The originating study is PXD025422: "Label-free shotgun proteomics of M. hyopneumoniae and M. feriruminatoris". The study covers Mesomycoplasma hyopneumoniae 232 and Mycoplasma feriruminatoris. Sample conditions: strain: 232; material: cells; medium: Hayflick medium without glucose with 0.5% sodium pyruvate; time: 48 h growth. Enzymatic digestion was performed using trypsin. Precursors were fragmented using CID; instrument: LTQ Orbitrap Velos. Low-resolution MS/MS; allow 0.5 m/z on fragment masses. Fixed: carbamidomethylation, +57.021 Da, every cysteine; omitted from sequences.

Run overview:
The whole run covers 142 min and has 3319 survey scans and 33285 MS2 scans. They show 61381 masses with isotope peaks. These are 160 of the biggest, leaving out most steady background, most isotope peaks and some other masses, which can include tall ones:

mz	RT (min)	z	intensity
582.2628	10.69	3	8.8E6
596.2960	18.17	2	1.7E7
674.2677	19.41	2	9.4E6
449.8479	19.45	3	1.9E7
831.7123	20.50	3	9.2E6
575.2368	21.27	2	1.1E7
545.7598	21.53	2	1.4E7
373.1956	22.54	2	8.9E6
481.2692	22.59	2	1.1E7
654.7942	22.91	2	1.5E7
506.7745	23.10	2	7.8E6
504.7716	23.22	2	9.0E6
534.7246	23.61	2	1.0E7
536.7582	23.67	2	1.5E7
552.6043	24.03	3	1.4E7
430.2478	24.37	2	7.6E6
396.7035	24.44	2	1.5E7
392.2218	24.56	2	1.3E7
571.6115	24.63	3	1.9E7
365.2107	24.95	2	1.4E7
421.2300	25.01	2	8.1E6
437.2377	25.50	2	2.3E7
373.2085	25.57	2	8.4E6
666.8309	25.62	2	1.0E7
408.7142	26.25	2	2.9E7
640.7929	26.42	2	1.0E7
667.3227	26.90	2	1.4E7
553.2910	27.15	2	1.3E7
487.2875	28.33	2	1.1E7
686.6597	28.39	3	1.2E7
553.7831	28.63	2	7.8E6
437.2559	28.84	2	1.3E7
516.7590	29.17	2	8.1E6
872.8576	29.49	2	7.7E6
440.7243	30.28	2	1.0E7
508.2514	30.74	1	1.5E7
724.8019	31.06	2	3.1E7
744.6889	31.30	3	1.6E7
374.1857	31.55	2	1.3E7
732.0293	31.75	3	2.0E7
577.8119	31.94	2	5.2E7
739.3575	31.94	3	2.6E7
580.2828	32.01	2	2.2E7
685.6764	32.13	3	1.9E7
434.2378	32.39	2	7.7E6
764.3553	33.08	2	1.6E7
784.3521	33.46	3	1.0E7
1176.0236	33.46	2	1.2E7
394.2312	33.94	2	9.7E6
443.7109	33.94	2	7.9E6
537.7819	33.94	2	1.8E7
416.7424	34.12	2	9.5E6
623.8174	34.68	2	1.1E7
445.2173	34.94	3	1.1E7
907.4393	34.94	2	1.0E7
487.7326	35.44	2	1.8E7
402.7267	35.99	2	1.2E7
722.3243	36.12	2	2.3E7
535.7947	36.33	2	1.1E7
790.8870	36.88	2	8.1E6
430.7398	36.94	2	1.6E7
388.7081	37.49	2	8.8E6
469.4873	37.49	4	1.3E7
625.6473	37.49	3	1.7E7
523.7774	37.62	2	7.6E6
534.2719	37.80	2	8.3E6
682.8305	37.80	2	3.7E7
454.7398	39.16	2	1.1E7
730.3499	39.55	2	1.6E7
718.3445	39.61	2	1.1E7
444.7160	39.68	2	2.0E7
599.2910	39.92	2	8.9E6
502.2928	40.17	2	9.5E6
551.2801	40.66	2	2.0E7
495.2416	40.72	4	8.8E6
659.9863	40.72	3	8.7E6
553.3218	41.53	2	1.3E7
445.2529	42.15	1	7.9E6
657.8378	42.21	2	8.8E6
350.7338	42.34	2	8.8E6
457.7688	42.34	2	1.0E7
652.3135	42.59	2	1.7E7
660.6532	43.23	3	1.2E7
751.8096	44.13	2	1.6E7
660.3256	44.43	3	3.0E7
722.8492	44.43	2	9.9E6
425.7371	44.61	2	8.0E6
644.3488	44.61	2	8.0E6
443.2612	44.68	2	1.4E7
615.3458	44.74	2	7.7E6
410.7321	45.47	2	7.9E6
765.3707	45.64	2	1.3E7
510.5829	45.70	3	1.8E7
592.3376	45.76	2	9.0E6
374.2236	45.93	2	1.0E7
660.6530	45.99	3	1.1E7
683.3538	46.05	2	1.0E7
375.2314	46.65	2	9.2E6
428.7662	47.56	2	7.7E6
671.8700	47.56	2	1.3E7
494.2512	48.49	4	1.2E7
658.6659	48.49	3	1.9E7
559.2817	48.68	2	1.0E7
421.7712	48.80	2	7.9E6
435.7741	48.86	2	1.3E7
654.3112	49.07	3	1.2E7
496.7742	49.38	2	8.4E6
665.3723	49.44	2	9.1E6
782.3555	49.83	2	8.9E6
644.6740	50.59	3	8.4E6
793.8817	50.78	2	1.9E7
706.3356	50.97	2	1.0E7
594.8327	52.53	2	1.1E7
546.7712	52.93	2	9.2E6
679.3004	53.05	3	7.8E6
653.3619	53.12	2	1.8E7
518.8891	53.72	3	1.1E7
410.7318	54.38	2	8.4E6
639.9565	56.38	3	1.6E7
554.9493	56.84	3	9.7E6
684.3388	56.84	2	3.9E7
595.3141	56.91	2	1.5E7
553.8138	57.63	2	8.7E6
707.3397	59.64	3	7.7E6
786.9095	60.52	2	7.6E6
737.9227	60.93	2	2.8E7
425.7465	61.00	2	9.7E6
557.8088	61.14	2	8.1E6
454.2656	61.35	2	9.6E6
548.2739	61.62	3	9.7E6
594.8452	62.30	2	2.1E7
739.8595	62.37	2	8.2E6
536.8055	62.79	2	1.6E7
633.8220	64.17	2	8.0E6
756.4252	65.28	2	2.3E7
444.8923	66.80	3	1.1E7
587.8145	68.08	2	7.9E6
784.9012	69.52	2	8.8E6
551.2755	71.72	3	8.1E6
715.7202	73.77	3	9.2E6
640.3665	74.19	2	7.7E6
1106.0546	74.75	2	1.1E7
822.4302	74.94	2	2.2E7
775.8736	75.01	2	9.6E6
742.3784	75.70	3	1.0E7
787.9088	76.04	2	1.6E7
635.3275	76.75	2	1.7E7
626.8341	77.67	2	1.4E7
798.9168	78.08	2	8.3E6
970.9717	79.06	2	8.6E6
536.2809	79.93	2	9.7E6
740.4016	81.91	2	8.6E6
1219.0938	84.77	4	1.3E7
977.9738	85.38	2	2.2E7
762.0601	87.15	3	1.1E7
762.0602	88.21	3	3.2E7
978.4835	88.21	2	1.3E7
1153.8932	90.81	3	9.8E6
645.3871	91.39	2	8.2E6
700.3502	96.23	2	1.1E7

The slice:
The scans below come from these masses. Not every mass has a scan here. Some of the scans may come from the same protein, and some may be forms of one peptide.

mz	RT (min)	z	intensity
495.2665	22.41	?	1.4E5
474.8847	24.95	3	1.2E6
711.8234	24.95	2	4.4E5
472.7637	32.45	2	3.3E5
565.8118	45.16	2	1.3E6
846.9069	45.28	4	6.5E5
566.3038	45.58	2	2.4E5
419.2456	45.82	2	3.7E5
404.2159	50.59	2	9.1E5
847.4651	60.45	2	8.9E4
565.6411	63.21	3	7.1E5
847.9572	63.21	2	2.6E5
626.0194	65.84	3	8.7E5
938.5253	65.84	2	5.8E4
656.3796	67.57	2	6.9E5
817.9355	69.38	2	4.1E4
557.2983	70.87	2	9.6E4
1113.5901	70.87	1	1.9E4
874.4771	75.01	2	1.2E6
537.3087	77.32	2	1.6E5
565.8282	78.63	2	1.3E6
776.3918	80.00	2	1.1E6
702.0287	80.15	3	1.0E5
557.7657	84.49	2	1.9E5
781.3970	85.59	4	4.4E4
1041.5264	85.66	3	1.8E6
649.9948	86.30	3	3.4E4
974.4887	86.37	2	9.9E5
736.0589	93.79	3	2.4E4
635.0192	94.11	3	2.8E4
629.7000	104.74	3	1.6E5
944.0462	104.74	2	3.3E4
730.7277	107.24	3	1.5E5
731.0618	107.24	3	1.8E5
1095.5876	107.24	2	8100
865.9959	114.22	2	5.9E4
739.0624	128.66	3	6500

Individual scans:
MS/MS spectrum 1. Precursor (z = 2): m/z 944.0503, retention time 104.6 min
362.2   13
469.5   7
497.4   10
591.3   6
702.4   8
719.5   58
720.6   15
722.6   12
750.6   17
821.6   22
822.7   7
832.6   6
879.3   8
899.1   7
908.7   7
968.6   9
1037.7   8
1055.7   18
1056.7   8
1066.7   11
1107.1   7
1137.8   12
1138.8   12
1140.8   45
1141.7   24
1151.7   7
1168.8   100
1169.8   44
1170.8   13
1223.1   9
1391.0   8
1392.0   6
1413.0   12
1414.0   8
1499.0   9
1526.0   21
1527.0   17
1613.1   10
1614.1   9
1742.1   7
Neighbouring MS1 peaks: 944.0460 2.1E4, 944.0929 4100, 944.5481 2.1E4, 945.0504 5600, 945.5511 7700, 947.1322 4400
Annotated peaks:
ion	m/z
y(3)	362.2
y(6)	719.5
y(7)	832.6
y(9)	1066.7
y(10)	1137.8
y(13)	1391.0
b(4)	497.4
b(7)	750.6
b(8)	821.6
b(9)	968.6
b(10)	1055.7
b(11)	1168.8
b(13)	1413.0
b(14)	1526.0
b(15)	1613.1
y(6)-NH3	702.4
b(10)-H2O	1037.7
b(11)-NH3	1151.7
a(4)	469.5
a(7)	722.6
a(11)	1140.8
y(6)+i	720.6
b(8)+i	822.7
b(10)+i	1056.7
b(11)+i	1169.8
y(13)+i	1392.0
b(13)+i	1414.0
b(14)+i	1527.0
b(15)+i	1614.1
First choice: RLNLPGVAFSLPFLSQK 99%

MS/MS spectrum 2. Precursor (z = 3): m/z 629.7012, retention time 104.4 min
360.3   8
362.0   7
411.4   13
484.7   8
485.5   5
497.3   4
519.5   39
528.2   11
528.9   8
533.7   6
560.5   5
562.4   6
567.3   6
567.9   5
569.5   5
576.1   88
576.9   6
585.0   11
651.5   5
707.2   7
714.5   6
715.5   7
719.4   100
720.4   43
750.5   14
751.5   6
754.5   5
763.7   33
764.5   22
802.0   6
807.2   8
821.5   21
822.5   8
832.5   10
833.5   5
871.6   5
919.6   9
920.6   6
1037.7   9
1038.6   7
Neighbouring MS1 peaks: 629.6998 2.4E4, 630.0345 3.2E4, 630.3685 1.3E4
Same neutral mass as scan 1, at another charge and at about the same time. Shared peaks include that scan's b(4), b(7), b(8), y(6) and y(7).
Annotated peaks:
ion	m/z
y(6)	719.4
y(6)(2+)	360.3
y(7)	832.5
y(8)	919.6
y(9)(2+)	533.7
y(10)(2+)	569.5
b(4)	497.3
b(6)	651.5
b(7)	750.5
b(8)	821.5
b(8)(2+)	411.4
b(9)(2+)	484.7
b(10)(2+)	528.2
b(11)(2+)	585.0
b(14)(2+)	763.7
b(10)-H2O(2+)	519.5
b(11)-H2O(2+)	576.1
b(14)-H2O(2+)	754.5
y(6)+i	720.4
b(7)+i	751.5
b(8)+i	822.5
y(7)+i	833.5
y(8)+i	920.6
First choice: RLNLPGVAFSLPFLSQK 99%

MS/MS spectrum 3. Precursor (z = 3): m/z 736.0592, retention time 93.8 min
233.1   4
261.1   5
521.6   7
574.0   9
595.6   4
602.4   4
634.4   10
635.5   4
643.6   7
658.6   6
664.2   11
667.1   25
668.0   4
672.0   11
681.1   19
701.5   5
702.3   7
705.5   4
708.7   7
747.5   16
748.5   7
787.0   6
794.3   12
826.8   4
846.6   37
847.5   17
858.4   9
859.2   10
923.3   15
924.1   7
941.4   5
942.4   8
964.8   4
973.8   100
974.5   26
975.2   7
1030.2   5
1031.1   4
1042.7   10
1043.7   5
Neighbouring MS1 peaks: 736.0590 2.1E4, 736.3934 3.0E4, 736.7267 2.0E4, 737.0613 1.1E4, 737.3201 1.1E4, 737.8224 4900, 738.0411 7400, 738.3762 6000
Annotated peaks:
ion	m/z
y(5)	634.4
y(6)	747.5
y(7)	846.6
y(9)	1042.7
y(10)(2+)	595.6
y(11)(2+)	664.2
y(13)(2+)	794.3
y(14)(2+)	858.4
y(15)(2+)	923.3
y(16)(2+)	973.8
y(17)(2+)	1030.2
b(11)(2+)	681.1
b(13)(2+)	787.0
b(5)-H2O	602.4
b(9)-H2O(2+)	574.0
b(11)-H2O(2+)	672.0
y(5)+i	635.5
y(6)+i	748.5
y(7)+i	847.5
y(9)+i	1043.7
First choice: FLTEEIFHM[Oxidation]PVVIINYPK 99%

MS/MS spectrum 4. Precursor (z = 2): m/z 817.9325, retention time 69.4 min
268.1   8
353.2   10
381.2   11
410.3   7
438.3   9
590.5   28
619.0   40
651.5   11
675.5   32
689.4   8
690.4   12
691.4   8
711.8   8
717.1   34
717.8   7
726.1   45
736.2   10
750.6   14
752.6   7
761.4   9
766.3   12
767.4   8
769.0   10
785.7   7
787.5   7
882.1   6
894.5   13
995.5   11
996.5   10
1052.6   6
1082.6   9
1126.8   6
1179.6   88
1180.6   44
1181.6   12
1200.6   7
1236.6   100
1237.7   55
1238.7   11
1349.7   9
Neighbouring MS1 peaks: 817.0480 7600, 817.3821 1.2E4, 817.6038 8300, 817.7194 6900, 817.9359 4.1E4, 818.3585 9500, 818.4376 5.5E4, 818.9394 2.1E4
Annotated peaks:
ion	m/z
y(5)	651.5
y(6)	766.3
y(7)	894.5
y(8)	995.5
y(9)	1082.6
y(10)	1179.6
y(10)(2+)	590.5
y(11)	1236.6
y(11)(2+)	619.0
y(12)	1349.7
y(12)(2+)	675.5
y(13)(2+)	726.1
y(14)(2+)	761.4
y(13)-H2O(2+)	717.1
y(14)-H2O(2+)	752.6
b(3)-H2O	268.1
b(4)-H2O	381.2
b(5)-H2O	438.3
y(6)+i	767.4
y(10)+i	1180.6
y(11)+i	1237.7
First choice: IATIGPSTQDYEVLK 99%

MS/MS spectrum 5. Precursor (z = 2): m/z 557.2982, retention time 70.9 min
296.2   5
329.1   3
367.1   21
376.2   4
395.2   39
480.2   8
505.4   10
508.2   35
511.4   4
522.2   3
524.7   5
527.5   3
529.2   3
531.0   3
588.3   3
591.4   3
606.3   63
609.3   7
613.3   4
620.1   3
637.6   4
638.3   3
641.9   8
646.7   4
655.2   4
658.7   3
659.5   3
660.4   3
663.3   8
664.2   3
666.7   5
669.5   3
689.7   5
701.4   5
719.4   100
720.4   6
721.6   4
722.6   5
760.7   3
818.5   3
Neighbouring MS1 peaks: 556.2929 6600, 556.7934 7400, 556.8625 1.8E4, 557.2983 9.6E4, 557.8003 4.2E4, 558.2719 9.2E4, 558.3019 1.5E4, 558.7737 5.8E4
Annotated peaks:
ion	m/z
y(3)	376.2
y(4)	505.4
y(5)	606.3
y(6)	719.4
b(3)	296.2
b(4)	395.2
b(5)	508.2
b(6)	609.3
y(5)-H2O	588.3
y(6)-H2O	701.4
b(6)-H2O	591.4
a(4)	367.1
First choice: [Gln->pyro-Glu]-QLAVITENSR 99%

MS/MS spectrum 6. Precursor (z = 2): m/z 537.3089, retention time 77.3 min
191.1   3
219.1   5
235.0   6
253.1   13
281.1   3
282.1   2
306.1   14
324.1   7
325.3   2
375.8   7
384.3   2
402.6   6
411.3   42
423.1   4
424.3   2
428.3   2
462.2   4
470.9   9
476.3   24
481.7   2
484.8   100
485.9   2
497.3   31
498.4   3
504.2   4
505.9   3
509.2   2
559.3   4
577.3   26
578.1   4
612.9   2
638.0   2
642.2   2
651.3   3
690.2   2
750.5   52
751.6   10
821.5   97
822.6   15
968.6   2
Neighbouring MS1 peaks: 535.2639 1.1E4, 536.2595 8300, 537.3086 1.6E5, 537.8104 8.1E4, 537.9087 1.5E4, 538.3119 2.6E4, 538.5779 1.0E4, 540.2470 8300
Relative to scan 2, the neutral mass is about 813.48 Da lighter. Shared peaks include that scan's b(4), b(6), b(7), b(8), b(8)(2+) and b(9)(2+).
Annotated peaks:
ion	m/z
y(3)	324.1
y(4)	423.1
y(6)	577.3
b(4)	497.3
b(6)	651.3
b(7)	750.5
b(7)(2+)	375.8
b(8)	821.5
b(8)(2+)	411.3
b(9)	968.6
b(9)(2+)	484.8
y(2)-H2O	235.0
y(3)-H2O	306.1
y(5)-H2O	462.2
y(6)-H2O	559.3
y(2) or b(2)-NH3	253.1
b(9)-NH3(2+) or b(9)-H2O(2+)	476.3
b(4)+i	498.4
y(6)+i	578.1
b(7)+i	751.6
b(8)+i	822.6
First choice: RLNLPGVAFS 99%

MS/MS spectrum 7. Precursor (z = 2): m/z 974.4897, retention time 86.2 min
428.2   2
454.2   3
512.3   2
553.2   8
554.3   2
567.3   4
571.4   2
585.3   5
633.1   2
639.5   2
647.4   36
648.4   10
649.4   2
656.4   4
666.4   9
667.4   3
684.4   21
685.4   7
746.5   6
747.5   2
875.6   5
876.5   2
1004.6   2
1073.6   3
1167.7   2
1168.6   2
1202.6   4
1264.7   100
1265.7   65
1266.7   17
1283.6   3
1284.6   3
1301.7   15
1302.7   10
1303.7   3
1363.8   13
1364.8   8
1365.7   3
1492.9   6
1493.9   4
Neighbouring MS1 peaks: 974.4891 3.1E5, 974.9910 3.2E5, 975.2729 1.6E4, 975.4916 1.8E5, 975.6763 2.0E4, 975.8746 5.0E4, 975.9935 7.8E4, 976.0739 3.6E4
Annotated peaks:
ion	m/z
y(5)	647.4
y(6)	746.5
y(7)	875.6
y(8)	1004.6
y(10)	1264.7
y(10)(2+)	633.1
y(11)	1363.8
y(12)	1492.9
b(6)	585.3
b(7)	684.4
b(10)	1073.6
b(11)	1202.6
b(12)	1301.7
b(6)-H2O	567.3
b(7)-H2O	666.4
b(12)-H2O	1283.6
a(7)	656.4
y(5)+i	648.4
b(7)+i	685.4
y(6)+i	747.5
y(7)+i	876.5
y(10)+i	1265.7
b(12)-H2O+i	1284.6
b(12)+i	1302.7
y(11)+i	1364.8
y(12)+i	1493.9
First choice: GDLGLEVPYEEVPFQQK 99%

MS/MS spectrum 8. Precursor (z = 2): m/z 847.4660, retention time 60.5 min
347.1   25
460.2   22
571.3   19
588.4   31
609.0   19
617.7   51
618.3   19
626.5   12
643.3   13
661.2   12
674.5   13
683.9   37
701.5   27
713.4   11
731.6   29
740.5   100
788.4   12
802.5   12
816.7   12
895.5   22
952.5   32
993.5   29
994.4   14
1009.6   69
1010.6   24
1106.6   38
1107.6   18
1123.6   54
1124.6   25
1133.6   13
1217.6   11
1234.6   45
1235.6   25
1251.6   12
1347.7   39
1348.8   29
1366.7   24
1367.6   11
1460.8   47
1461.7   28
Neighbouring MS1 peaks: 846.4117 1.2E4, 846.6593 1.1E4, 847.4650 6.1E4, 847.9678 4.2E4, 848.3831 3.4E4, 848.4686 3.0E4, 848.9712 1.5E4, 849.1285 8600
Annotated peaks:
ion	m/z
y(3)	347.1
y(4)	460.2
y(5)	588.4
y(6)	701.5
y(8)	895.5
y(9)	952.5
y(10)	1009.6
y(11)	1123.6
y(12)	1251.6
y(12)(2+)	626.5
y(13)	1366.7
y(13)(2+)	683.9
y(14)(2+)	740.5
b(5)	571.3
b(10)	993.5
b(11)	1106.6
b(12)	1234.6
b(13)	1347.7
b(13)(2+)	674.5
b(14)	1460.8
b(12)-NH3	1217.6
b(10)+i	994.4
y(10)+i	1010.6
b(11)+i	1107.6
y(11)+i	1124.6
b(12)+i	1235.6
b(13)+i	1348.8
y(13)+i	1367.6
b(14)+i	1461.7
First choice: TLLDQNGGGHIQIISK 99%

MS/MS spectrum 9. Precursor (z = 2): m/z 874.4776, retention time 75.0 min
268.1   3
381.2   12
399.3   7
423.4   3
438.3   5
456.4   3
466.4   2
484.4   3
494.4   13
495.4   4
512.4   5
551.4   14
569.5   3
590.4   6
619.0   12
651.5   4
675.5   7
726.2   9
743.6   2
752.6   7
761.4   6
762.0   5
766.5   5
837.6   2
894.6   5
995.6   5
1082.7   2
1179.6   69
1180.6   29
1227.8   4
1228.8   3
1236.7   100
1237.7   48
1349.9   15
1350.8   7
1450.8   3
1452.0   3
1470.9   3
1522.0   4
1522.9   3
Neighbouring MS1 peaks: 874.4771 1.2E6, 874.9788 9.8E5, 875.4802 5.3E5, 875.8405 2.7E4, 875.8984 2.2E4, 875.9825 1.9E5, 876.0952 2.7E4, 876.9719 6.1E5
Against scan 4, this peptide measures about 113.09 Da heavier. Shared peaks include that scan's y(9), y(10), y(10)(2+), y(11), y(11)(2+), y(12), y(12)(2+) and y(13)(2+).
Annotated peaks:
ion	m/z
y(5)	651.5
y(6)	766.5
y(7)	894.6
y(8)	995.6
y(9)	1082.7
y(10)	1179.6
y(10)(2+)	590.4
y(11)	1236.7
y(11)(2+)	619.0
y(12)	1349.9
y(12)(2+)	675.5
y(13)	1450.8
y(13)(2+)	726.2
y(14)	1522.0
b(4)	399.3
b(5)	512.4
b(6)	569.5
y(14)-H2O(2+)	752.6
b(4)-H2O	381.2
b(5)-H2O	494.4
b(6)-H2O	551.4
b(9)-NH3	837.6
b(14)-H2O	1470.9
a(5)	484.4
y(10)+i	1180.6
y(11)+i	1237.7
y(12)+i	1350.8
y(13)+i	1452.0
y(14)+i	1522.9
First choice: IIATIGPSTQDYEVLK 99%

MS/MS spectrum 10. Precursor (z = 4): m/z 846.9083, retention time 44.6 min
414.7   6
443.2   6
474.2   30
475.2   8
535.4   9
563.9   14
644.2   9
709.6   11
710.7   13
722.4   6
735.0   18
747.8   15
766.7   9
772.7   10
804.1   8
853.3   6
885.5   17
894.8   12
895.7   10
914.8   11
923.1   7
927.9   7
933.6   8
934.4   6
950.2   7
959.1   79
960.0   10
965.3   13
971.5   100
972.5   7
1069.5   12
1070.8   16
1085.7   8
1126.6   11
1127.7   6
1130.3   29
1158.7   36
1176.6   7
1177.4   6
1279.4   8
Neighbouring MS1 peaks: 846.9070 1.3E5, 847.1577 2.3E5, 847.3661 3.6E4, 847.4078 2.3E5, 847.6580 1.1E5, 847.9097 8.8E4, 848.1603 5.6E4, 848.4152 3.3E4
Annotated peaks: no ion series assigned
First choice: unassigned

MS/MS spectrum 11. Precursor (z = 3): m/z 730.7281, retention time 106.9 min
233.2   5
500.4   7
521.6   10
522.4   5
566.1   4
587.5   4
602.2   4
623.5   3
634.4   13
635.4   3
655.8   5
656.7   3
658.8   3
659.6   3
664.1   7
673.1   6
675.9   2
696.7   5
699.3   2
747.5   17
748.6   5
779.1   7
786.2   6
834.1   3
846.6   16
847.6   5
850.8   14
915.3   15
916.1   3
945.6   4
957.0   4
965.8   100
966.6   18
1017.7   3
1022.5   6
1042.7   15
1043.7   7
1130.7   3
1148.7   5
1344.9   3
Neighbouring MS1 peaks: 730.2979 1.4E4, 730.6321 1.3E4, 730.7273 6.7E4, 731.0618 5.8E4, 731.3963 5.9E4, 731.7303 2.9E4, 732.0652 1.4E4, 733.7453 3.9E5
Compared with scan 3, this peptide measures about 15.99 Da lighter. Recurring here: scan 3's y(5), y(6), y(7) and y(9). Moved by the same mass, divided by the ion's charge: that scan's b(11)(2+) to 673.1, b(13)(2+) to 779.1, y(10)(2+) to 587.5, y(13)(2+) to 786.2, y(14)(2+) to 850.8.
Annotated peaks:
ion	m/z
y(5)	634.4
y(6)	747.5
y(7)	846.6
y(8)	945.6
y(9)	1042.7
y(9)(2+)	521.6
y(10)(2+)	587.5
y(13)(2+)	786.2
y(14)(2+)	850.8
y(15)(2+)	915.3
y(16)(2+)	965.8
b(8)	1017.7
b(9)	1148.7
b(10)(2+)	623.5
b(11)(2+)	673.1
b(13)(2+)	779.1
b(9)-H2O	1130.7
a(2)	233.2
y(5)+i	635.4
y(6)+i	748.6
y(7)+i	847.6
y(9)+i	1043.7
First choice: FLTEEIFHMPVVIINYPK 99%

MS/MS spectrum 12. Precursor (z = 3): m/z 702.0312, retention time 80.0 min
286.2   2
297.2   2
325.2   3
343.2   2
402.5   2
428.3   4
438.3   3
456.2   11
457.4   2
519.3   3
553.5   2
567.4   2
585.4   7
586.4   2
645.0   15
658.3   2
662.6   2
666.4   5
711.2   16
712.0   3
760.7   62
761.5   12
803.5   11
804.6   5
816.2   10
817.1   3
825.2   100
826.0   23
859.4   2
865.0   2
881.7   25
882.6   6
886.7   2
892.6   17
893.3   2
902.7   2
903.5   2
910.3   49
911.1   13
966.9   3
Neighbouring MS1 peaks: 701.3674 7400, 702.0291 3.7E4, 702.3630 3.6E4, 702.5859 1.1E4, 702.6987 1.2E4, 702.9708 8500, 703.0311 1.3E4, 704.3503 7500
Against scan 7, this peptide measures about 156.11 Da heavier. Shared peaks include scan 7's b(6). Shifted by that mass, divided by the ion's charge: scan 7's y(5) to 803.5 (y(6) here), y(10)(2+) to 711.2 (y(11)(2+) here).
Annotated peaks:
ion	m/z
y(6)	803.5
y(10)(2+)	662.6
y(11)(2+)	711.2
y(12)(2+)	760.7
y(13)(2+)	825.2
y(14)(2+)	881.7
y(15)(2+)	910.3
y(16)(3+)	645.0
b(4)	343.2
b(5)	456.2
b(6)	585.4
y(13)-H2O(2+)	816.2
b(4)-H2O	325.2
b(5)-H2O	438.3
b(7)-H2O	666.4
b(16)-H2O(2+)	892.6
a(5)	428.3
b(5)+i	457.4
b(6)+i	586.4
y(6)+i	804.6
First choice: GDLGLEVPYEEVPFQQKR 98%

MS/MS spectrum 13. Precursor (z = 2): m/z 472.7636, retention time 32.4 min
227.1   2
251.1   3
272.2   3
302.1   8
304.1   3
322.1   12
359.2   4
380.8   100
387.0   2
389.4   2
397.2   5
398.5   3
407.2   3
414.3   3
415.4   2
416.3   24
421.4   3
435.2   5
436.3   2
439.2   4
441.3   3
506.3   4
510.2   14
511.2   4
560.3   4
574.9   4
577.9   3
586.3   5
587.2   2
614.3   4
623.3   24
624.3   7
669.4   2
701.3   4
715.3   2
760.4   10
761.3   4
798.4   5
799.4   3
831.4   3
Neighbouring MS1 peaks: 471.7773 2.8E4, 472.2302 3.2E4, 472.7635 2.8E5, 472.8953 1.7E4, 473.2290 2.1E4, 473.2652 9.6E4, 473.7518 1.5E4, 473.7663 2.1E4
Annotated peaks:
ion	m/z
y(3)	439.2
y(4)	510.2
y(5)	623.3
y(6)	760.4
y(6)(2+)	380.8
y(7)	831.4
y(7)(2+)	416.3
b(3)	322.1
b(4)	435.2
b(5)	506.3
b(6)	669.4
b(7)	798.4
b(3)-H2O	304.1
y(4)+i	511.2
y(5)+i	624.3
y(6)+i	761.3
b(7)+i	799.4
First choice: LAHLAYEK 99%

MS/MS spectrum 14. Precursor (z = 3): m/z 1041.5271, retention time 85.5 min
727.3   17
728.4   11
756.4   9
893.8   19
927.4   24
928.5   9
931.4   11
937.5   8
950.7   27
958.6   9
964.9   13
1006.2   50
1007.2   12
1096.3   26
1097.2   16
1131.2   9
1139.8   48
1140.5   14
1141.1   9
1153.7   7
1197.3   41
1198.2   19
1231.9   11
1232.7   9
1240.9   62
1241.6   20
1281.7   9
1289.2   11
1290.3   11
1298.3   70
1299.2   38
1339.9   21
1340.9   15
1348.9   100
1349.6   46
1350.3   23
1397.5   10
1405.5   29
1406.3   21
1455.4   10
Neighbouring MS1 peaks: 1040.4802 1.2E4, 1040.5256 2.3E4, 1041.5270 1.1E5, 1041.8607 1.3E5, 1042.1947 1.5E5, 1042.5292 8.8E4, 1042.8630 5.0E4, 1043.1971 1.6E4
Annotated peaks:
ion	m/z
y(6)	727.3
y(8)	927.4
y(10)	1153.7
y(11)	1281.7
y(17)(2+)	950.7
y(19)(2+)	1096.3
y(20)(2+)	1139.8
y(21)(2+)	1197.3
y(22)(2+)	1240.9
y(23)(2+)	1298.3
y(24)(2+)	1348.9
y(25)(2+)	1405.5
y(25)(3+)	937.5
y(23)-H2O(2+)	1289.2
y(8)+i	928.5
First choice: LTVLTDSDSYQNFQGTAQIITVSHQIDK 90%

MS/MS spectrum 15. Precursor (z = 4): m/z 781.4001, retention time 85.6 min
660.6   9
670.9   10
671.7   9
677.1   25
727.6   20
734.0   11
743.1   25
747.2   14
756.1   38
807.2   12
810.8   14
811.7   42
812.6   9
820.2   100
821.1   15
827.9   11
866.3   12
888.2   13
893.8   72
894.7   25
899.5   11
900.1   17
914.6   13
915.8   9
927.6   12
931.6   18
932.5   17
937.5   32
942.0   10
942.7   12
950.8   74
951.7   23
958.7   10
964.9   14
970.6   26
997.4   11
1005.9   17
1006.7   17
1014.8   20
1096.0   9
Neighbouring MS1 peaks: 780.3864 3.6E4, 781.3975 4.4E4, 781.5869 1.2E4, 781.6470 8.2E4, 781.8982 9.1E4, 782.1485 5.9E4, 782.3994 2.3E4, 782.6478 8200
Same neutral mass as scan 14, at another charge and at about the same time. Recurring here: scan 14's y(8), y(17)(2+) and y(25)(3+).
Annotated peaks:
ion	m/z
y(8)	927.6
y(14)(2+)	756.1
y(15)(2+)	820.2
y(16)(2+)	893.8
y(17)(2+)	950.8
y(18)(2+)	1014.8
y(25)(3+)	937.5
b(14)(2+)	807.2
y(12)(2+) or y(18)(3+)	677.1
y(6) or y(13)(2+)	727.6
First choice: LTVLTDSDSYQNFQGTAQIITVSHQIDK 90%

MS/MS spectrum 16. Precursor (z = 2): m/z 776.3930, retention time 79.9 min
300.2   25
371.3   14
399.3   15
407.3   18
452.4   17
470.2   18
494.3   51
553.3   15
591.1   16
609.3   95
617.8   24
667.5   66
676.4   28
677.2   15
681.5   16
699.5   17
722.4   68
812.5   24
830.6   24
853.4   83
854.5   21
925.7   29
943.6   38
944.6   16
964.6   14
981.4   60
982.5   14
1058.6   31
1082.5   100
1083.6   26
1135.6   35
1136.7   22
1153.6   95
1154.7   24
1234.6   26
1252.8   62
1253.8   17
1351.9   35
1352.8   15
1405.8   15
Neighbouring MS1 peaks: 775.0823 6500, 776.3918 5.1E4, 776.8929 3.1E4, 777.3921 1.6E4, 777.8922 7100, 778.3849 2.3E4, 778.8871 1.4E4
Annotated peaks:
ion	m/z
y(3)	407.3
y(4)	494.3
y(5)	609.3
y(6)	722.4
y(7)	853.4
y(8)	981.4
y(9)	1082.5
y(10)	1153.6
y(11)	1252.8
y(12)	1351.9
y(12)(2+)	676.4
b(3)	300.2
b(4)	399.3
b(5)	470.2
b(7)	699.5
b(8)	830.6
b(9)	943.6
b(10)	1058.6
b(13)	1405.8
y(11)-H2O	1234.6
y(11)-H2O(2+)	617.8
b(5)-H2O	452.4
b(6)-H2O	553.3
b(7)-H2O	681.5
b(8)-H2O	812.5
a(4)	371.3
y(7)+i	854.5
b(9)+i	944.6
y(8)+i	982.5
y(9)+i	1083.6
y(10)+i	1154.7
y(11)+i	1253.8
y(12)+i	1352.8
First choice: TVVVATQMLDSMEK 99%

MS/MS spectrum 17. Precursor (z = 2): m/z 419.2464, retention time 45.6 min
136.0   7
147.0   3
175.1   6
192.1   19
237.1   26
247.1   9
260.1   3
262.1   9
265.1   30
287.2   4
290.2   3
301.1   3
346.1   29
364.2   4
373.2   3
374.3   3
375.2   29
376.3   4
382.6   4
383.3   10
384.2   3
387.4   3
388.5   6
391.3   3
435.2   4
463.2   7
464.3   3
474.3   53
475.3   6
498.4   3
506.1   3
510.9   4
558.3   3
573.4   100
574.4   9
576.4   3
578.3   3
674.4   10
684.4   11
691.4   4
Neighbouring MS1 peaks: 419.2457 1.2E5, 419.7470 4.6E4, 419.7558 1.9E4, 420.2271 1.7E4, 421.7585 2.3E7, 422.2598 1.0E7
Annotated peaks:
ion	m/z
y(1)	175.1
y(2)	262.1
y(3)	375.2
y(4)	474.3
y(5)	573.4
y(5)(2+)	287.2
y(6)	674.4
b(2)	265.1
b(3)	364.2
b(4)	463.2
b(5)	576.4
b(2)-H2O	247.1
b(3)-H2O	346.1
b(5)-H2O	558.3
a(2)	237.1
a(4)	435.2
y(3)+i	376.3
b(4)+i	464.3
y(4)+i	475.3
y(5)+i	574.4
First choice: YTVVLSR 99%

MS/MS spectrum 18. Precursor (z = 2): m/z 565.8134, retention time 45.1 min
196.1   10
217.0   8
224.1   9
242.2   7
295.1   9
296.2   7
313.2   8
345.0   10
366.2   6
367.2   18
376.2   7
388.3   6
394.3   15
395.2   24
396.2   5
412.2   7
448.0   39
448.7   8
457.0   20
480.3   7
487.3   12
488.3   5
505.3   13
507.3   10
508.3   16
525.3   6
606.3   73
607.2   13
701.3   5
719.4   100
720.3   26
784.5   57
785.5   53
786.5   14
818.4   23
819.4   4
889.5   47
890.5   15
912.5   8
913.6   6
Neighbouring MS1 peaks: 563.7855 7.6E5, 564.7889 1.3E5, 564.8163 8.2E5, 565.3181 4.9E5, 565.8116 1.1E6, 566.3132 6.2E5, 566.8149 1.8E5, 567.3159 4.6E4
Relative to scan 5, the neutral mass is about 17.03 Da heavier. The peaks in common include that scan's y(3), y(4), y(5) and y(6). Moved by the same mass: scan 5's b(3) to 313.2, b(4) to 412.2, b(5) to 525.3.
Annotated peaks:
ion	m/z
y(3)	376.2
y(4)	505.3
y(5)	606.3
y(6)	719.4
y(7)	818.4
y(8)	889.5
b(2)	242.2
b(3)	313.2
b(4)	412.2
b(5)	525.3
y(4)-H2O	487.3
y(6)-H2O	701.3
b(2)-H2O	224.1
b(3)-H2O	295.1
b(4)-H2O	394.3
b(4)-NH3	395.2
b(5)-H2O	507.3
b(5)-NH3	508.3
b(4)-NH3+i	396.2
y(4)-H2O+i	488.3
y(5)+i	607.2
y(6)+i	720.3
y(7)+i	819.4
y(8)+i	890.5
First choice: QLAVITENSR 99%

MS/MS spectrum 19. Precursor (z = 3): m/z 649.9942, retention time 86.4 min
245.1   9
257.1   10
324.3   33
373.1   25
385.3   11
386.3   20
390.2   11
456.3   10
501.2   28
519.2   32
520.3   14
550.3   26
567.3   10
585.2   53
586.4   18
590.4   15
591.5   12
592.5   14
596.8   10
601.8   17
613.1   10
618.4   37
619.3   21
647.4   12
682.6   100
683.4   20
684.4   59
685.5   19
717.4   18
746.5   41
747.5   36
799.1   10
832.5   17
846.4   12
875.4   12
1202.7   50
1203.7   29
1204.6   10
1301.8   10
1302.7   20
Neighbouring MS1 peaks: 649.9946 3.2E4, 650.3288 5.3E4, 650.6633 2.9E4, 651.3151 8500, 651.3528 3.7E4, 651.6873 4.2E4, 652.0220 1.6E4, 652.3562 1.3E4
The same neutral mass as scan 7, at another charge and at about the same time. Recurring here: scan 7's b(6), b(7), b(11), b(12), y(5), y(6) and y(7).
Annotated peaks:
ion	m/z
y(4)	550.3
y(5)	647.4
y(5)(2+)	324.3
y(6)	746.5
y(7)	875.4
y(11)(2+)	682.6
b(5)	456.3
b(6)	585.2
b(7)	684.4
b(11)	1202.7
b(11)(2+)	601.8
b(12)	1301.8
y(2)-H2O	257.1
y(3)-H2O	385.3
y(3)-NH3	386.3
b(6)-H2O	567.3
b(6)+i	586.4
b(7)+i	685.5
b(11)+i	1203.7
First choice: GDLGLEVPYEEVPFQQK 90%

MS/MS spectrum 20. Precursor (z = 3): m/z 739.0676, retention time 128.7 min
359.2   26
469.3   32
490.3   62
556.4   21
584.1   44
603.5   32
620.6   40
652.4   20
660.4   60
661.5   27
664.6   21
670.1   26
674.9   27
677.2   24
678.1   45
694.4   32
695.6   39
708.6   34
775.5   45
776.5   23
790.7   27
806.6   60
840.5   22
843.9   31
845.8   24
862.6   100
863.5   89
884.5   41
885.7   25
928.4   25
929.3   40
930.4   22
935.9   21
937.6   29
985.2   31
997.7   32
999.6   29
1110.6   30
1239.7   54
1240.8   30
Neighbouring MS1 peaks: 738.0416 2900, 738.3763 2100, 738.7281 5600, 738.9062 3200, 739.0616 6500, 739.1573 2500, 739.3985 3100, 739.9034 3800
Annotated peaks:
ion	m/z
y(3)	359.2
y(4)	490.3
y(5)	603.5
y(6)	660.4
y(7)	775.5
y(8)	862.6
b(8)	884.5
b(9)	997.7
b(10)	1110.6
b(11)	1239.7
b(11)(2+)	620.6
b(12)(2+)	677.2
b(15)(2+)	806.6
b(17)(2+)	928.4
b(18)(2+)	985.2
y(6)+i	661.5
y(7)+i	776.5
b(8)+i	885.7
b(11)+i	1240.8
First choice: LGLENIDEIIELSDGIMIAR picked at isotope +1 98%

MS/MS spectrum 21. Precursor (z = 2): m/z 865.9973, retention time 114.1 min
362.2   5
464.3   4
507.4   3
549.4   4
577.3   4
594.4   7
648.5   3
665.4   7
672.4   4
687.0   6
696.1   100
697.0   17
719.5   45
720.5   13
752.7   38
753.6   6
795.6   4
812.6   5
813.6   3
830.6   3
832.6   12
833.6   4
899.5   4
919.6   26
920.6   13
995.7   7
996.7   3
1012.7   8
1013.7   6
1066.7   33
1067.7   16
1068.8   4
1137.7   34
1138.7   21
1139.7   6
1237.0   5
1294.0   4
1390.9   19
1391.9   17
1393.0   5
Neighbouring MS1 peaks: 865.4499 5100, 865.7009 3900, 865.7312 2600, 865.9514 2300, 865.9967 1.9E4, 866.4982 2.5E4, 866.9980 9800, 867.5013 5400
Relative to scan 2, the neutral mass is about 156.10 Da lighter. Shared peaks include that scan's y(6), y(7) and y(8). Moved by the same mass: that scan's b(7) to 594.4 (b(6) here), b(8) to 665.4 (b(7) here).
Annotated peaks:
ion	m/z
y(3)	362.2
y(6)	719.5
y(7)	832.6
y(8)	919.6
y(9)	1066.7
y(10)	1137.7
y(13)	1390.9
y(13)(2+)	696.1
y(14)(2+)	752.7
b(6)	594.4
b(7)	665.4
b(8)	812.6
b(9)	899.5
b(10)	1012.7
y(13)-H2O(2+)	687.0
b(6)-NH3	577.3
b(7)-NH3	648.5
b(8)-NH3	795.6
b(10)-NH3	995.7
y(6)+i	720.5
b(8)+i	813.6
y(7)+i	833.6
y(8)+i	920.6
b(10)-NH3+i	996.7
b(10)+i	1013.7
y(9)+i	1067.7
y(10)+i	1138.7
y(13)+i	1391.9
First choice: LNLPGVAFSLPFLSQK 99%

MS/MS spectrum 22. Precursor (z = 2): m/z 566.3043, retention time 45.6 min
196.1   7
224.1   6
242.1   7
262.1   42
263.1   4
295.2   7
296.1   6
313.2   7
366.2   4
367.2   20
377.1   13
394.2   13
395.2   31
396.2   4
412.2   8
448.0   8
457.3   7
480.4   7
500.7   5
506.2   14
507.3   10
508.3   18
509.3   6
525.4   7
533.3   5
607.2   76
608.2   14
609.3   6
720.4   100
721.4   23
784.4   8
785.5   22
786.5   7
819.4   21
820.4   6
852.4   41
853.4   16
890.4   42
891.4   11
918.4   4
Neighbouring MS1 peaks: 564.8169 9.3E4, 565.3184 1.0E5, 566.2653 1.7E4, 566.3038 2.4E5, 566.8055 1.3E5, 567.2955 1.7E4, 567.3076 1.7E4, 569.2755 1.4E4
Compared with scan 18, this peptide measures about 0.98 Da heavier. The peaks in common include that scan's b(2), b(3), b(4) and b(5).
Annotated peaks:
ion	m/z
y(2)	262.1
y(3)	377.1
y(4)	506.2
y(5)	607.2
y(6)	720.4
y(7)	819.4
y(8)	890.4
b(2)	242.1
b(3)	313.2
b(4)	412.2
b(5)	525.4
b(2)-H2O	224.1
b(3)-H2O	295.2
b(4)-H2O	394.2
b(4)-NH3	395.2
b(5)-NH3	508.3
b(8)-H2O	852.4
b(4)-NH3+i	396.2
b(5)-NH3+i	509.3
y(5)+i	608.2
y(6)+i	721.4
y(7)+i	820.4
y(8)+i	891.4
First choice: QLAVITEN[Deamidated]SR 99%

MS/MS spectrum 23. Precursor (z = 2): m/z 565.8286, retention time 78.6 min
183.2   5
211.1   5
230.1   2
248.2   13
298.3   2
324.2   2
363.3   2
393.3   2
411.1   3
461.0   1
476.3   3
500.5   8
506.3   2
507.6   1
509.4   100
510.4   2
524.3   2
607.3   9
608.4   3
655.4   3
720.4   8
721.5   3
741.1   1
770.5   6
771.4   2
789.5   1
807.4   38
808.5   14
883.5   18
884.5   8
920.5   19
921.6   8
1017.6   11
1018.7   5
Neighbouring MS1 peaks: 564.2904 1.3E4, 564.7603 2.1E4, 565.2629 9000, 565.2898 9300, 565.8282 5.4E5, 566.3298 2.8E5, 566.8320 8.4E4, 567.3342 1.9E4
Annotated peaks:
ion	m/z
y(2)	248.2
y(3)	363.3
y(4)	476.3
y(5)	607.3
y(6)	720.4
y(7)	807.4
y(8)	920.5
y(9)	1017.6
y(9)(2+)	509.4
b(2)	211.1
b(3)	324.2
b(4)	411.1
b(5)	524.3
b(6)	655.4
b(8)	883.5
y(2)-H2O	230.1
y(7)-H2O	789.5
y(9)-H2O(2+)	500.5
b(4)-H2O	393.3
b(5)-H2O	506.3
a(2)	183.2
y(5)+i	608.4
y(6)+i	721.5
y(7)+i	808.5
b(8)+i	884.5
y(8)+i	921.6
y(9)+i	1018.7
First choice: IPISIMLDTK 99%

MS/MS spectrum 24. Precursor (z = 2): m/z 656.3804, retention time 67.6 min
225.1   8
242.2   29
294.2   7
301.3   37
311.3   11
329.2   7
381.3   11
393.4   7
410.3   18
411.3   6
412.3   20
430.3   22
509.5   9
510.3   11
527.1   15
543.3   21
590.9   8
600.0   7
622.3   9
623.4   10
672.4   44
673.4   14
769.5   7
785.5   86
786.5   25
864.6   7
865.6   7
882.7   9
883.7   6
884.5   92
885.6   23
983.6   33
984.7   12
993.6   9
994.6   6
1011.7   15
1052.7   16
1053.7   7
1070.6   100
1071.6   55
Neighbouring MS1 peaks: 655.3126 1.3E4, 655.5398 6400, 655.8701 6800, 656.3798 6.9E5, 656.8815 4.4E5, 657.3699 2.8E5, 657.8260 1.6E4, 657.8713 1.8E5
Annotated peaks:
ion	m/z
y(4)	430.3
y(5)	543.3
y(6)	672.4
y(7)	785.5
y(7)(2+)	393.4
y(8)	884.5
y(9)	983.6
y(10)	1070.6
y(11)(2+)	600.0
b(2)	242.2
b(3)	329.2
b(7)	769.5
b(8)	882.7
b(9)	1011.7
y(4)-H2O	412.3
y(11)-H2O(2+)	590.9
b(2)-NH3	225.1
b(3)-H2O	311.3
b(4)-H2O	410.3
b(5)-H2O	509.5
b(5)-NH3	510.3
b(6)-NH3	623.4
b(8)-H2O	864.6
b(8)-NH3	865.6
b(9)-H2O	993.6
y(3) or a(3)	301.3
y(6)+i	673.4
y(7)+i	786.5
b(8)+i	883.7
y(8)+i	885.6
y(9)+i	984.7
y(10)+i	1071.6
First choice: LQSVVIEIEPGK 99%

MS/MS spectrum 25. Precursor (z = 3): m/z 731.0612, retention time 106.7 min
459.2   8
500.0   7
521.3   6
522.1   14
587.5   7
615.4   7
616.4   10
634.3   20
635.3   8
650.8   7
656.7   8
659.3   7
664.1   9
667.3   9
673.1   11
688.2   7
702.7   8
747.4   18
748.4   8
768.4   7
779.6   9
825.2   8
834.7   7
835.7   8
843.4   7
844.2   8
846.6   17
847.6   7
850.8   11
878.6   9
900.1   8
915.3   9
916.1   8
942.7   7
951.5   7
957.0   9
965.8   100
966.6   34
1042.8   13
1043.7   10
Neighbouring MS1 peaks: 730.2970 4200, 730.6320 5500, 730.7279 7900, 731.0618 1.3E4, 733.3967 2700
Annotated peaks:
ion	m/z
y(4)	521.3
y(5)	634.3
y(6)	747.4
y(7)	846.6
y(9)	1042.8
y(9)(2+)	522.1
y(10)(2+)	587.5
y(14)(2+)	850.8
y(15)(2+)	915.3
y(16)(2+)	965.8
b(11)(2+)	673.1
b(14)(2+)	835.7
y(5)-H2O	616.4
b(11)-H2O(2+)	664.1
y(5)+i	635.3
y(6)+i	748.4
y(7)+i	847.6
y(9)+i	1043.7
First choice: FLTEEIFHMPVVIINYPK picked at isotope +1 99%

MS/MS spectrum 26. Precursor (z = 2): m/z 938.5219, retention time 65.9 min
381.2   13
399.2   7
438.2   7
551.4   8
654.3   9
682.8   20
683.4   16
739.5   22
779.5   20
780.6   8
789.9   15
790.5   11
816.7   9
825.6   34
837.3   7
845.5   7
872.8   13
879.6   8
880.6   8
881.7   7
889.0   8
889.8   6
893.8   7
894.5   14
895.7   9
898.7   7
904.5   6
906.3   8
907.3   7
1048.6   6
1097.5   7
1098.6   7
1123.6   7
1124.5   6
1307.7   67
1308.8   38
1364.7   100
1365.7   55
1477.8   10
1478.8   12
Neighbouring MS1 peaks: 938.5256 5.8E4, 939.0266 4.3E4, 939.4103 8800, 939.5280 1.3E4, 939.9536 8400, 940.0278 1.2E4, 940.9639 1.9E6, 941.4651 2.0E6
Relative to scan 9, this peptide measures about 128.09 Da heavier. The peaks in common include that scan's b(4). Shifted by that mass, divided by the ion's charge: that scan's y(5) to 779.5 (y(6) here), y(6) to 894.5 (y(7) here), y(8) to 1123.6 (y(9) here), y(10) to 1307.7 (y(11) here), y(10)(2+) to 654.3 (y(11)(2+) here).
Annotated peaks:
ion	m/z
y(6)	779.5
y(7)	894.5
y(9)	1123.6
y(11)	1307.7
y(11)(2+)	654.3
y(12)	1364.7
y(12)(2+)	682.8
y(13)	1477.8
y(13)(2+)	739.5
y(14)(2+)	789.9
y(15)(2+)	825.6
b(4)	399.2
b(11)	1097.5
y(15)-H2O(2+)	816.7
b(4)-H2O	381.2
b(6)-H2O	551.4
y(6)+i	780.6
y(7)+i	895.7
y(9)+i	1124.5
y(11)+i	1308.8
y(12)+i	1365.7
y(13)+i	1478.8
First choice: IIATIGPSTQDYEVLKK 99%

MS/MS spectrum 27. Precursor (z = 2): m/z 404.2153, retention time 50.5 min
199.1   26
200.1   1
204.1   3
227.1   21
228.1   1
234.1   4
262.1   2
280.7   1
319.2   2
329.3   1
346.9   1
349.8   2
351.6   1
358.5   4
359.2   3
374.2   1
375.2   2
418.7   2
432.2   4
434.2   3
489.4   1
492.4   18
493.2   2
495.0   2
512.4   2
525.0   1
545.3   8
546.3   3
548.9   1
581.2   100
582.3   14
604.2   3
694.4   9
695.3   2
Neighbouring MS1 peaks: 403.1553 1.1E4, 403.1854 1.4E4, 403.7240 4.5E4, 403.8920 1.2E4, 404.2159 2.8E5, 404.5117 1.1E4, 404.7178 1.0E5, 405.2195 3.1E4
Annotated peaks:
ion	m/z
y(2)	204.1
y(3)	319.2
y(4)	434.2
y(5)	581.2
y(6)	694.4
b(2)	227.1
b(5)	604.2
a(2)	199.1
y(5)+i	582.3
y(6)+i	695.3
First choice: ILFDDGK 99%

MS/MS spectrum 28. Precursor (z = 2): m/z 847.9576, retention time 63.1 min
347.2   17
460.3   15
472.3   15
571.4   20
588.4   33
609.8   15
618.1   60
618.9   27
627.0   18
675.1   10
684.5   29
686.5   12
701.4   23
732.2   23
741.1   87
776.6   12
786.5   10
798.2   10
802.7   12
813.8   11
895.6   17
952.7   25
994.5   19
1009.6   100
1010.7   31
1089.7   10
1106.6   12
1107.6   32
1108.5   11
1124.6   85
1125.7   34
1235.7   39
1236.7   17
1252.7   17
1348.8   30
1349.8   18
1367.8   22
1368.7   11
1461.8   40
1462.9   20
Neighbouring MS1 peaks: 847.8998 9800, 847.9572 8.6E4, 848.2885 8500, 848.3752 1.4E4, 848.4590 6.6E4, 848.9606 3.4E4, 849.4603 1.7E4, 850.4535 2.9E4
Against scan 8, the neutral mass is about 0.98 Da heavier. Shared peaks include scan 8's y(3), y(4), y(5), y(6), y(8), y(9) and y(10).
Annotated peaks:
ion	m/z
y(3)	347.2
y(4)	460.3
y(5)	588.4
y(6)	701.4
y(8)	895.6
y(9)	952.7
y(10)	1009.6
y(11)	1124.6
y(12)	1252.7
y(12)(2+)	627.0
y(13)	1367.8
y(14)(2+)	741.1
b(6)	686.5
b(10)	994.5
b(11)	1107.6
b(12)	1235.7
b(13)	1348.8
b(13)(2+)	675.1
b(14)	1461.8
y(11)-H2O	1106.6
b(5) or y(5)-NH3	571.4
y(6)-NH3 or y(13)(2+)	684.5
y(10)+i	1010.7
b(11)+i	1108.5
y(11)+i	1125.7
b(12)+i	1236.7
y(13)+i	1368.7
b(14)+i	1462.9
First choice: TLLDQN[Deamidated]GGGHIQIISK 99%

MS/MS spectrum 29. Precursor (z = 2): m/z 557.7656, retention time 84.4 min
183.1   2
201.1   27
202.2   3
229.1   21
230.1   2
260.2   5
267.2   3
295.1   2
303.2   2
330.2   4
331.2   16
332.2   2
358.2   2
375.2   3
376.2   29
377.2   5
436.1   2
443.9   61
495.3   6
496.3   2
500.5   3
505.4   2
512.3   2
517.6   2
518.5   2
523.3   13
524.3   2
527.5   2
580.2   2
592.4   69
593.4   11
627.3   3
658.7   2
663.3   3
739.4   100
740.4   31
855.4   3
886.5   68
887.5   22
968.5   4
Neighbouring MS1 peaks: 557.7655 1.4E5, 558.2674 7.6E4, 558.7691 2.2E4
Annotated peaks:
ion	m/z
y(2)	260.2
y(3)	375.2
y(5)	592.4
y(6)	739.4
y(7)	886.5
y(7)(2+)	443.9
y(8)(2+)	500.5
b(2)	229.1
b(3)	376.2
b(4)	523.3
b(7)	855.4
b(8)	968.5
b(4)-H2O	505.4
a(2)	201.1
a(4)	495.3
b(3)+i	377.2
b(4)+i	524.3
y(5)+i	593.4
y(7)+i	887.5
First choice: DLFFGCDLK 99%

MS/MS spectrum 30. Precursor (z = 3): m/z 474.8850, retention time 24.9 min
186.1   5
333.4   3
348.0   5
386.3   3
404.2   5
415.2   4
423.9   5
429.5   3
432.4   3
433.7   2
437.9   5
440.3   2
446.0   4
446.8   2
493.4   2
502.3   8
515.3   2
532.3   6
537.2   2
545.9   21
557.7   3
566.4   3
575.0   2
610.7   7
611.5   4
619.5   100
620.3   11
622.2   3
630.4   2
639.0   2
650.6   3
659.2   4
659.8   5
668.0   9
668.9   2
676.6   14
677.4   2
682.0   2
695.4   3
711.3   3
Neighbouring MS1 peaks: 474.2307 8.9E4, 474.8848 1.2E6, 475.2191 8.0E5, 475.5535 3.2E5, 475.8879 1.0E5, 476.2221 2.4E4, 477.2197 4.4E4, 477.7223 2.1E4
Annotated peaks:
ion	m/z
y(3)	404.2
y(4)	532.3
y(5)	695.4
y(7)(2+)	433.7
y(8)(2+)	502.3
y(9)(2+)	545.9
y(10)(2+)	619.5
y(11)(2+)	676.6
b(2)	186.1
b(11)(2+)	639.0
y(3)-H2O	386.3
y(11)-NH3(2+)	668.0
b(7)-NH3	711.3
First choice: ANFSHGNYQEQK 99%

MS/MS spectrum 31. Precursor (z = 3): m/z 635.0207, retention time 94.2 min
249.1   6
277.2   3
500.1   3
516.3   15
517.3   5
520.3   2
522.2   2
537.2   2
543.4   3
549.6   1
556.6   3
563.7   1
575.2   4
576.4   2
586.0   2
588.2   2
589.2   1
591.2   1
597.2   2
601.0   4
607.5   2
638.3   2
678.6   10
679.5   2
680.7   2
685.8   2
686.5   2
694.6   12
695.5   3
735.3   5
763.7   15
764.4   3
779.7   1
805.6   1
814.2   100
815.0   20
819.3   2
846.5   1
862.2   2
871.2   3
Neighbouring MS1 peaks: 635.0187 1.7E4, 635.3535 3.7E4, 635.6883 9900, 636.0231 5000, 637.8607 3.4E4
Annotated peaks:
ion	m/z
y(4)	516.3
y(11)(2+)	678.6
y(12)(2+)	735.3
y(13)(2+)	763.7
y(14)(2+)	814.2
b(2)	277.2
b(12)(2+)	694.6
a(2)	249.1
y(4)+i	517.3
First choice: YITGIENIRDVIPFPR 99%

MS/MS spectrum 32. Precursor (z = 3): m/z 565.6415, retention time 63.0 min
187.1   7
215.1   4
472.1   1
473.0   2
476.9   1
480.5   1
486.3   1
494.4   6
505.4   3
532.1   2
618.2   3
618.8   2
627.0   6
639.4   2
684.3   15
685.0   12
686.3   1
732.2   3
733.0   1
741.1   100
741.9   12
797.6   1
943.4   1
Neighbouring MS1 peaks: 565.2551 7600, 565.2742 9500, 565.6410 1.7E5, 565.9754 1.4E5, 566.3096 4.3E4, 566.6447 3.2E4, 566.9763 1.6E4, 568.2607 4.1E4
Annotated peaks:
ion	m/z
y(10)(2+)	505.4
y(12)(2+)	627.0
y(13)(2+)	684.3
y(14)(2+)	741.1
y(14)(3+)	494.4
b(2)	215.1
a(2)	187.1
First choice: TLLDQN[Deamidated]GGGHIQIISK 85%

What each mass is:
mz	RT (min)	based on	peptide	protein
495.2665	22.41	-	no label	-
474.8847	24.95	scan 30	ANFSHGNYQEQK	pyk
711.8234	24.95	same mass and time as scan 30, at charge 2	ANFSHGNYQEQK	pyk
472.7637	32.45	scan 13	LAHLAYEK	pyk
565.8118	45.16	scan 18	QLAVITENSR	pyk
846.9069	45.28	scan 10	no label	-
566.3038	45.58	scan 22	QLAVITEN[Deamidated]SR	pyk
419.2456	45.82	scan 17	YTVVLSR	pyk
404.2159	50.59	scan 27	ILFDDGK	pyk
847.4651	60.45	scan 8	TLLDQNGGGHIQIISK	pyk
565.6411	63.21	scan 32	TLLDQN[Deamidated]GGGHIQIISK	pyk
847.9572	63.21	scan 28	TLLDQN[Deamidated]GGGHIQIISK	pyk
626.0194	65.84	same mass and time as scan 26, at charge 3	IIATIGPSTQDYEVLKK	pyk
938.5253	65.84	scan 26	IIATIGPSTQDYEVLKK	pyk
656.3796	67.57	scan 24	LQSVVIEIEPGK	pyk
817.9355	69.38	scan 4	IATIGPSTQDYEVLK	pyk
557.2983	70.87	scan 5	[Gln->pyro-Glu]-QLAVITENSR	pyk
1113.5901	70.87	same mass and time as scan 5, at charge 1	[Gln->pyro-Glu]-QLAVITENSR	pyk
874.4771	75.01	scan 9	IIATIGPSTQDYEVLK	pyk
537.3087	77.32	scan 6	RLNLPGVAFS	pyk
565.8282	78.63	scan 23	IPISIMLDTK	pyk
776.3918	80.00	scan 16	TVVVATQMLDSMEK	pyk
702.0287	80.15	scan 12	GDLGLEVPYEEVPFQQKR	pyk
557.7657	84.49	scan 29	DLFFGCDLK	asnS
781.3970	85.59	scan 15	LTVLTDSDSYQNFQGTAQIITVSHQIDK	pyk
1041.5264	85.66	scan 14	LTVLTDSDSYQNFQGTAQIITVSHQIDK	pyk
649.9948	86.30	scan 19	GDLGLEVPYEEVPFQQK	pyk
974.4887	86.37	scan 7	GDLGLEVPYEEVPFQQK	pyk
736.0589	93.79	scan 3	FLTEEIFHM[Oxidation]PVVIINYPK	asnS
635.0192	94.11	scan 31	YITGIENIRDVIPFPR	asnS
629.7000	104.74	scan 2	RLNLPGVAFSLPFLSQK	pyk
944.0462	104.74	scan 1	RLNLPGVAFSLPFLSQK	pyk
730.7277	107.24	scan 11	FLTEEIFHMPVVIINYPK	asnS
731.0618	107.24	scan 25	FLTEEIFHMPVVIINYPK picked at isotope +1	asnS
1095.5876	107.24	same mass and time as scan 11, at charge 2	FLTEEIFHMPVVIINYPK	asnS
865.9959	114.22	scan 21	LNLPGVAFSLPFLSQK	pyk
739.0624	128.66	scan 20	LGLENIDEIIELSDGIMIAR picked at isotope +1	pyk

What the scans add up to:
- Scans 1, 2, 4, 5, 6, 7, 8, 9, 12, 13, 14, 15, 16, 17, 18, 19, 20, 21, 22, 23, 24, 26, 27, 28, 30 and 32: 19 peptides of Pyruvate kinase (pyk, Q601E7, Mesomycoplasma hyopneumoniae). These scans cover residues 14-30, 41-52, 67-76, 98-125, 133-151, 167-183, 215-230, 235-272, 283-296, 358-367, 377-384 and 388-394 of its 478 residues.
- Scans 3, 11, 25, 29 and 31: 3 peptides of Asparagine--tRNA ligase (asnS, Q600N9, Mesomycoplasma hyopneumoniae). These scans cover residues 313-321, 327-344 and 427-442 of its 449 residues.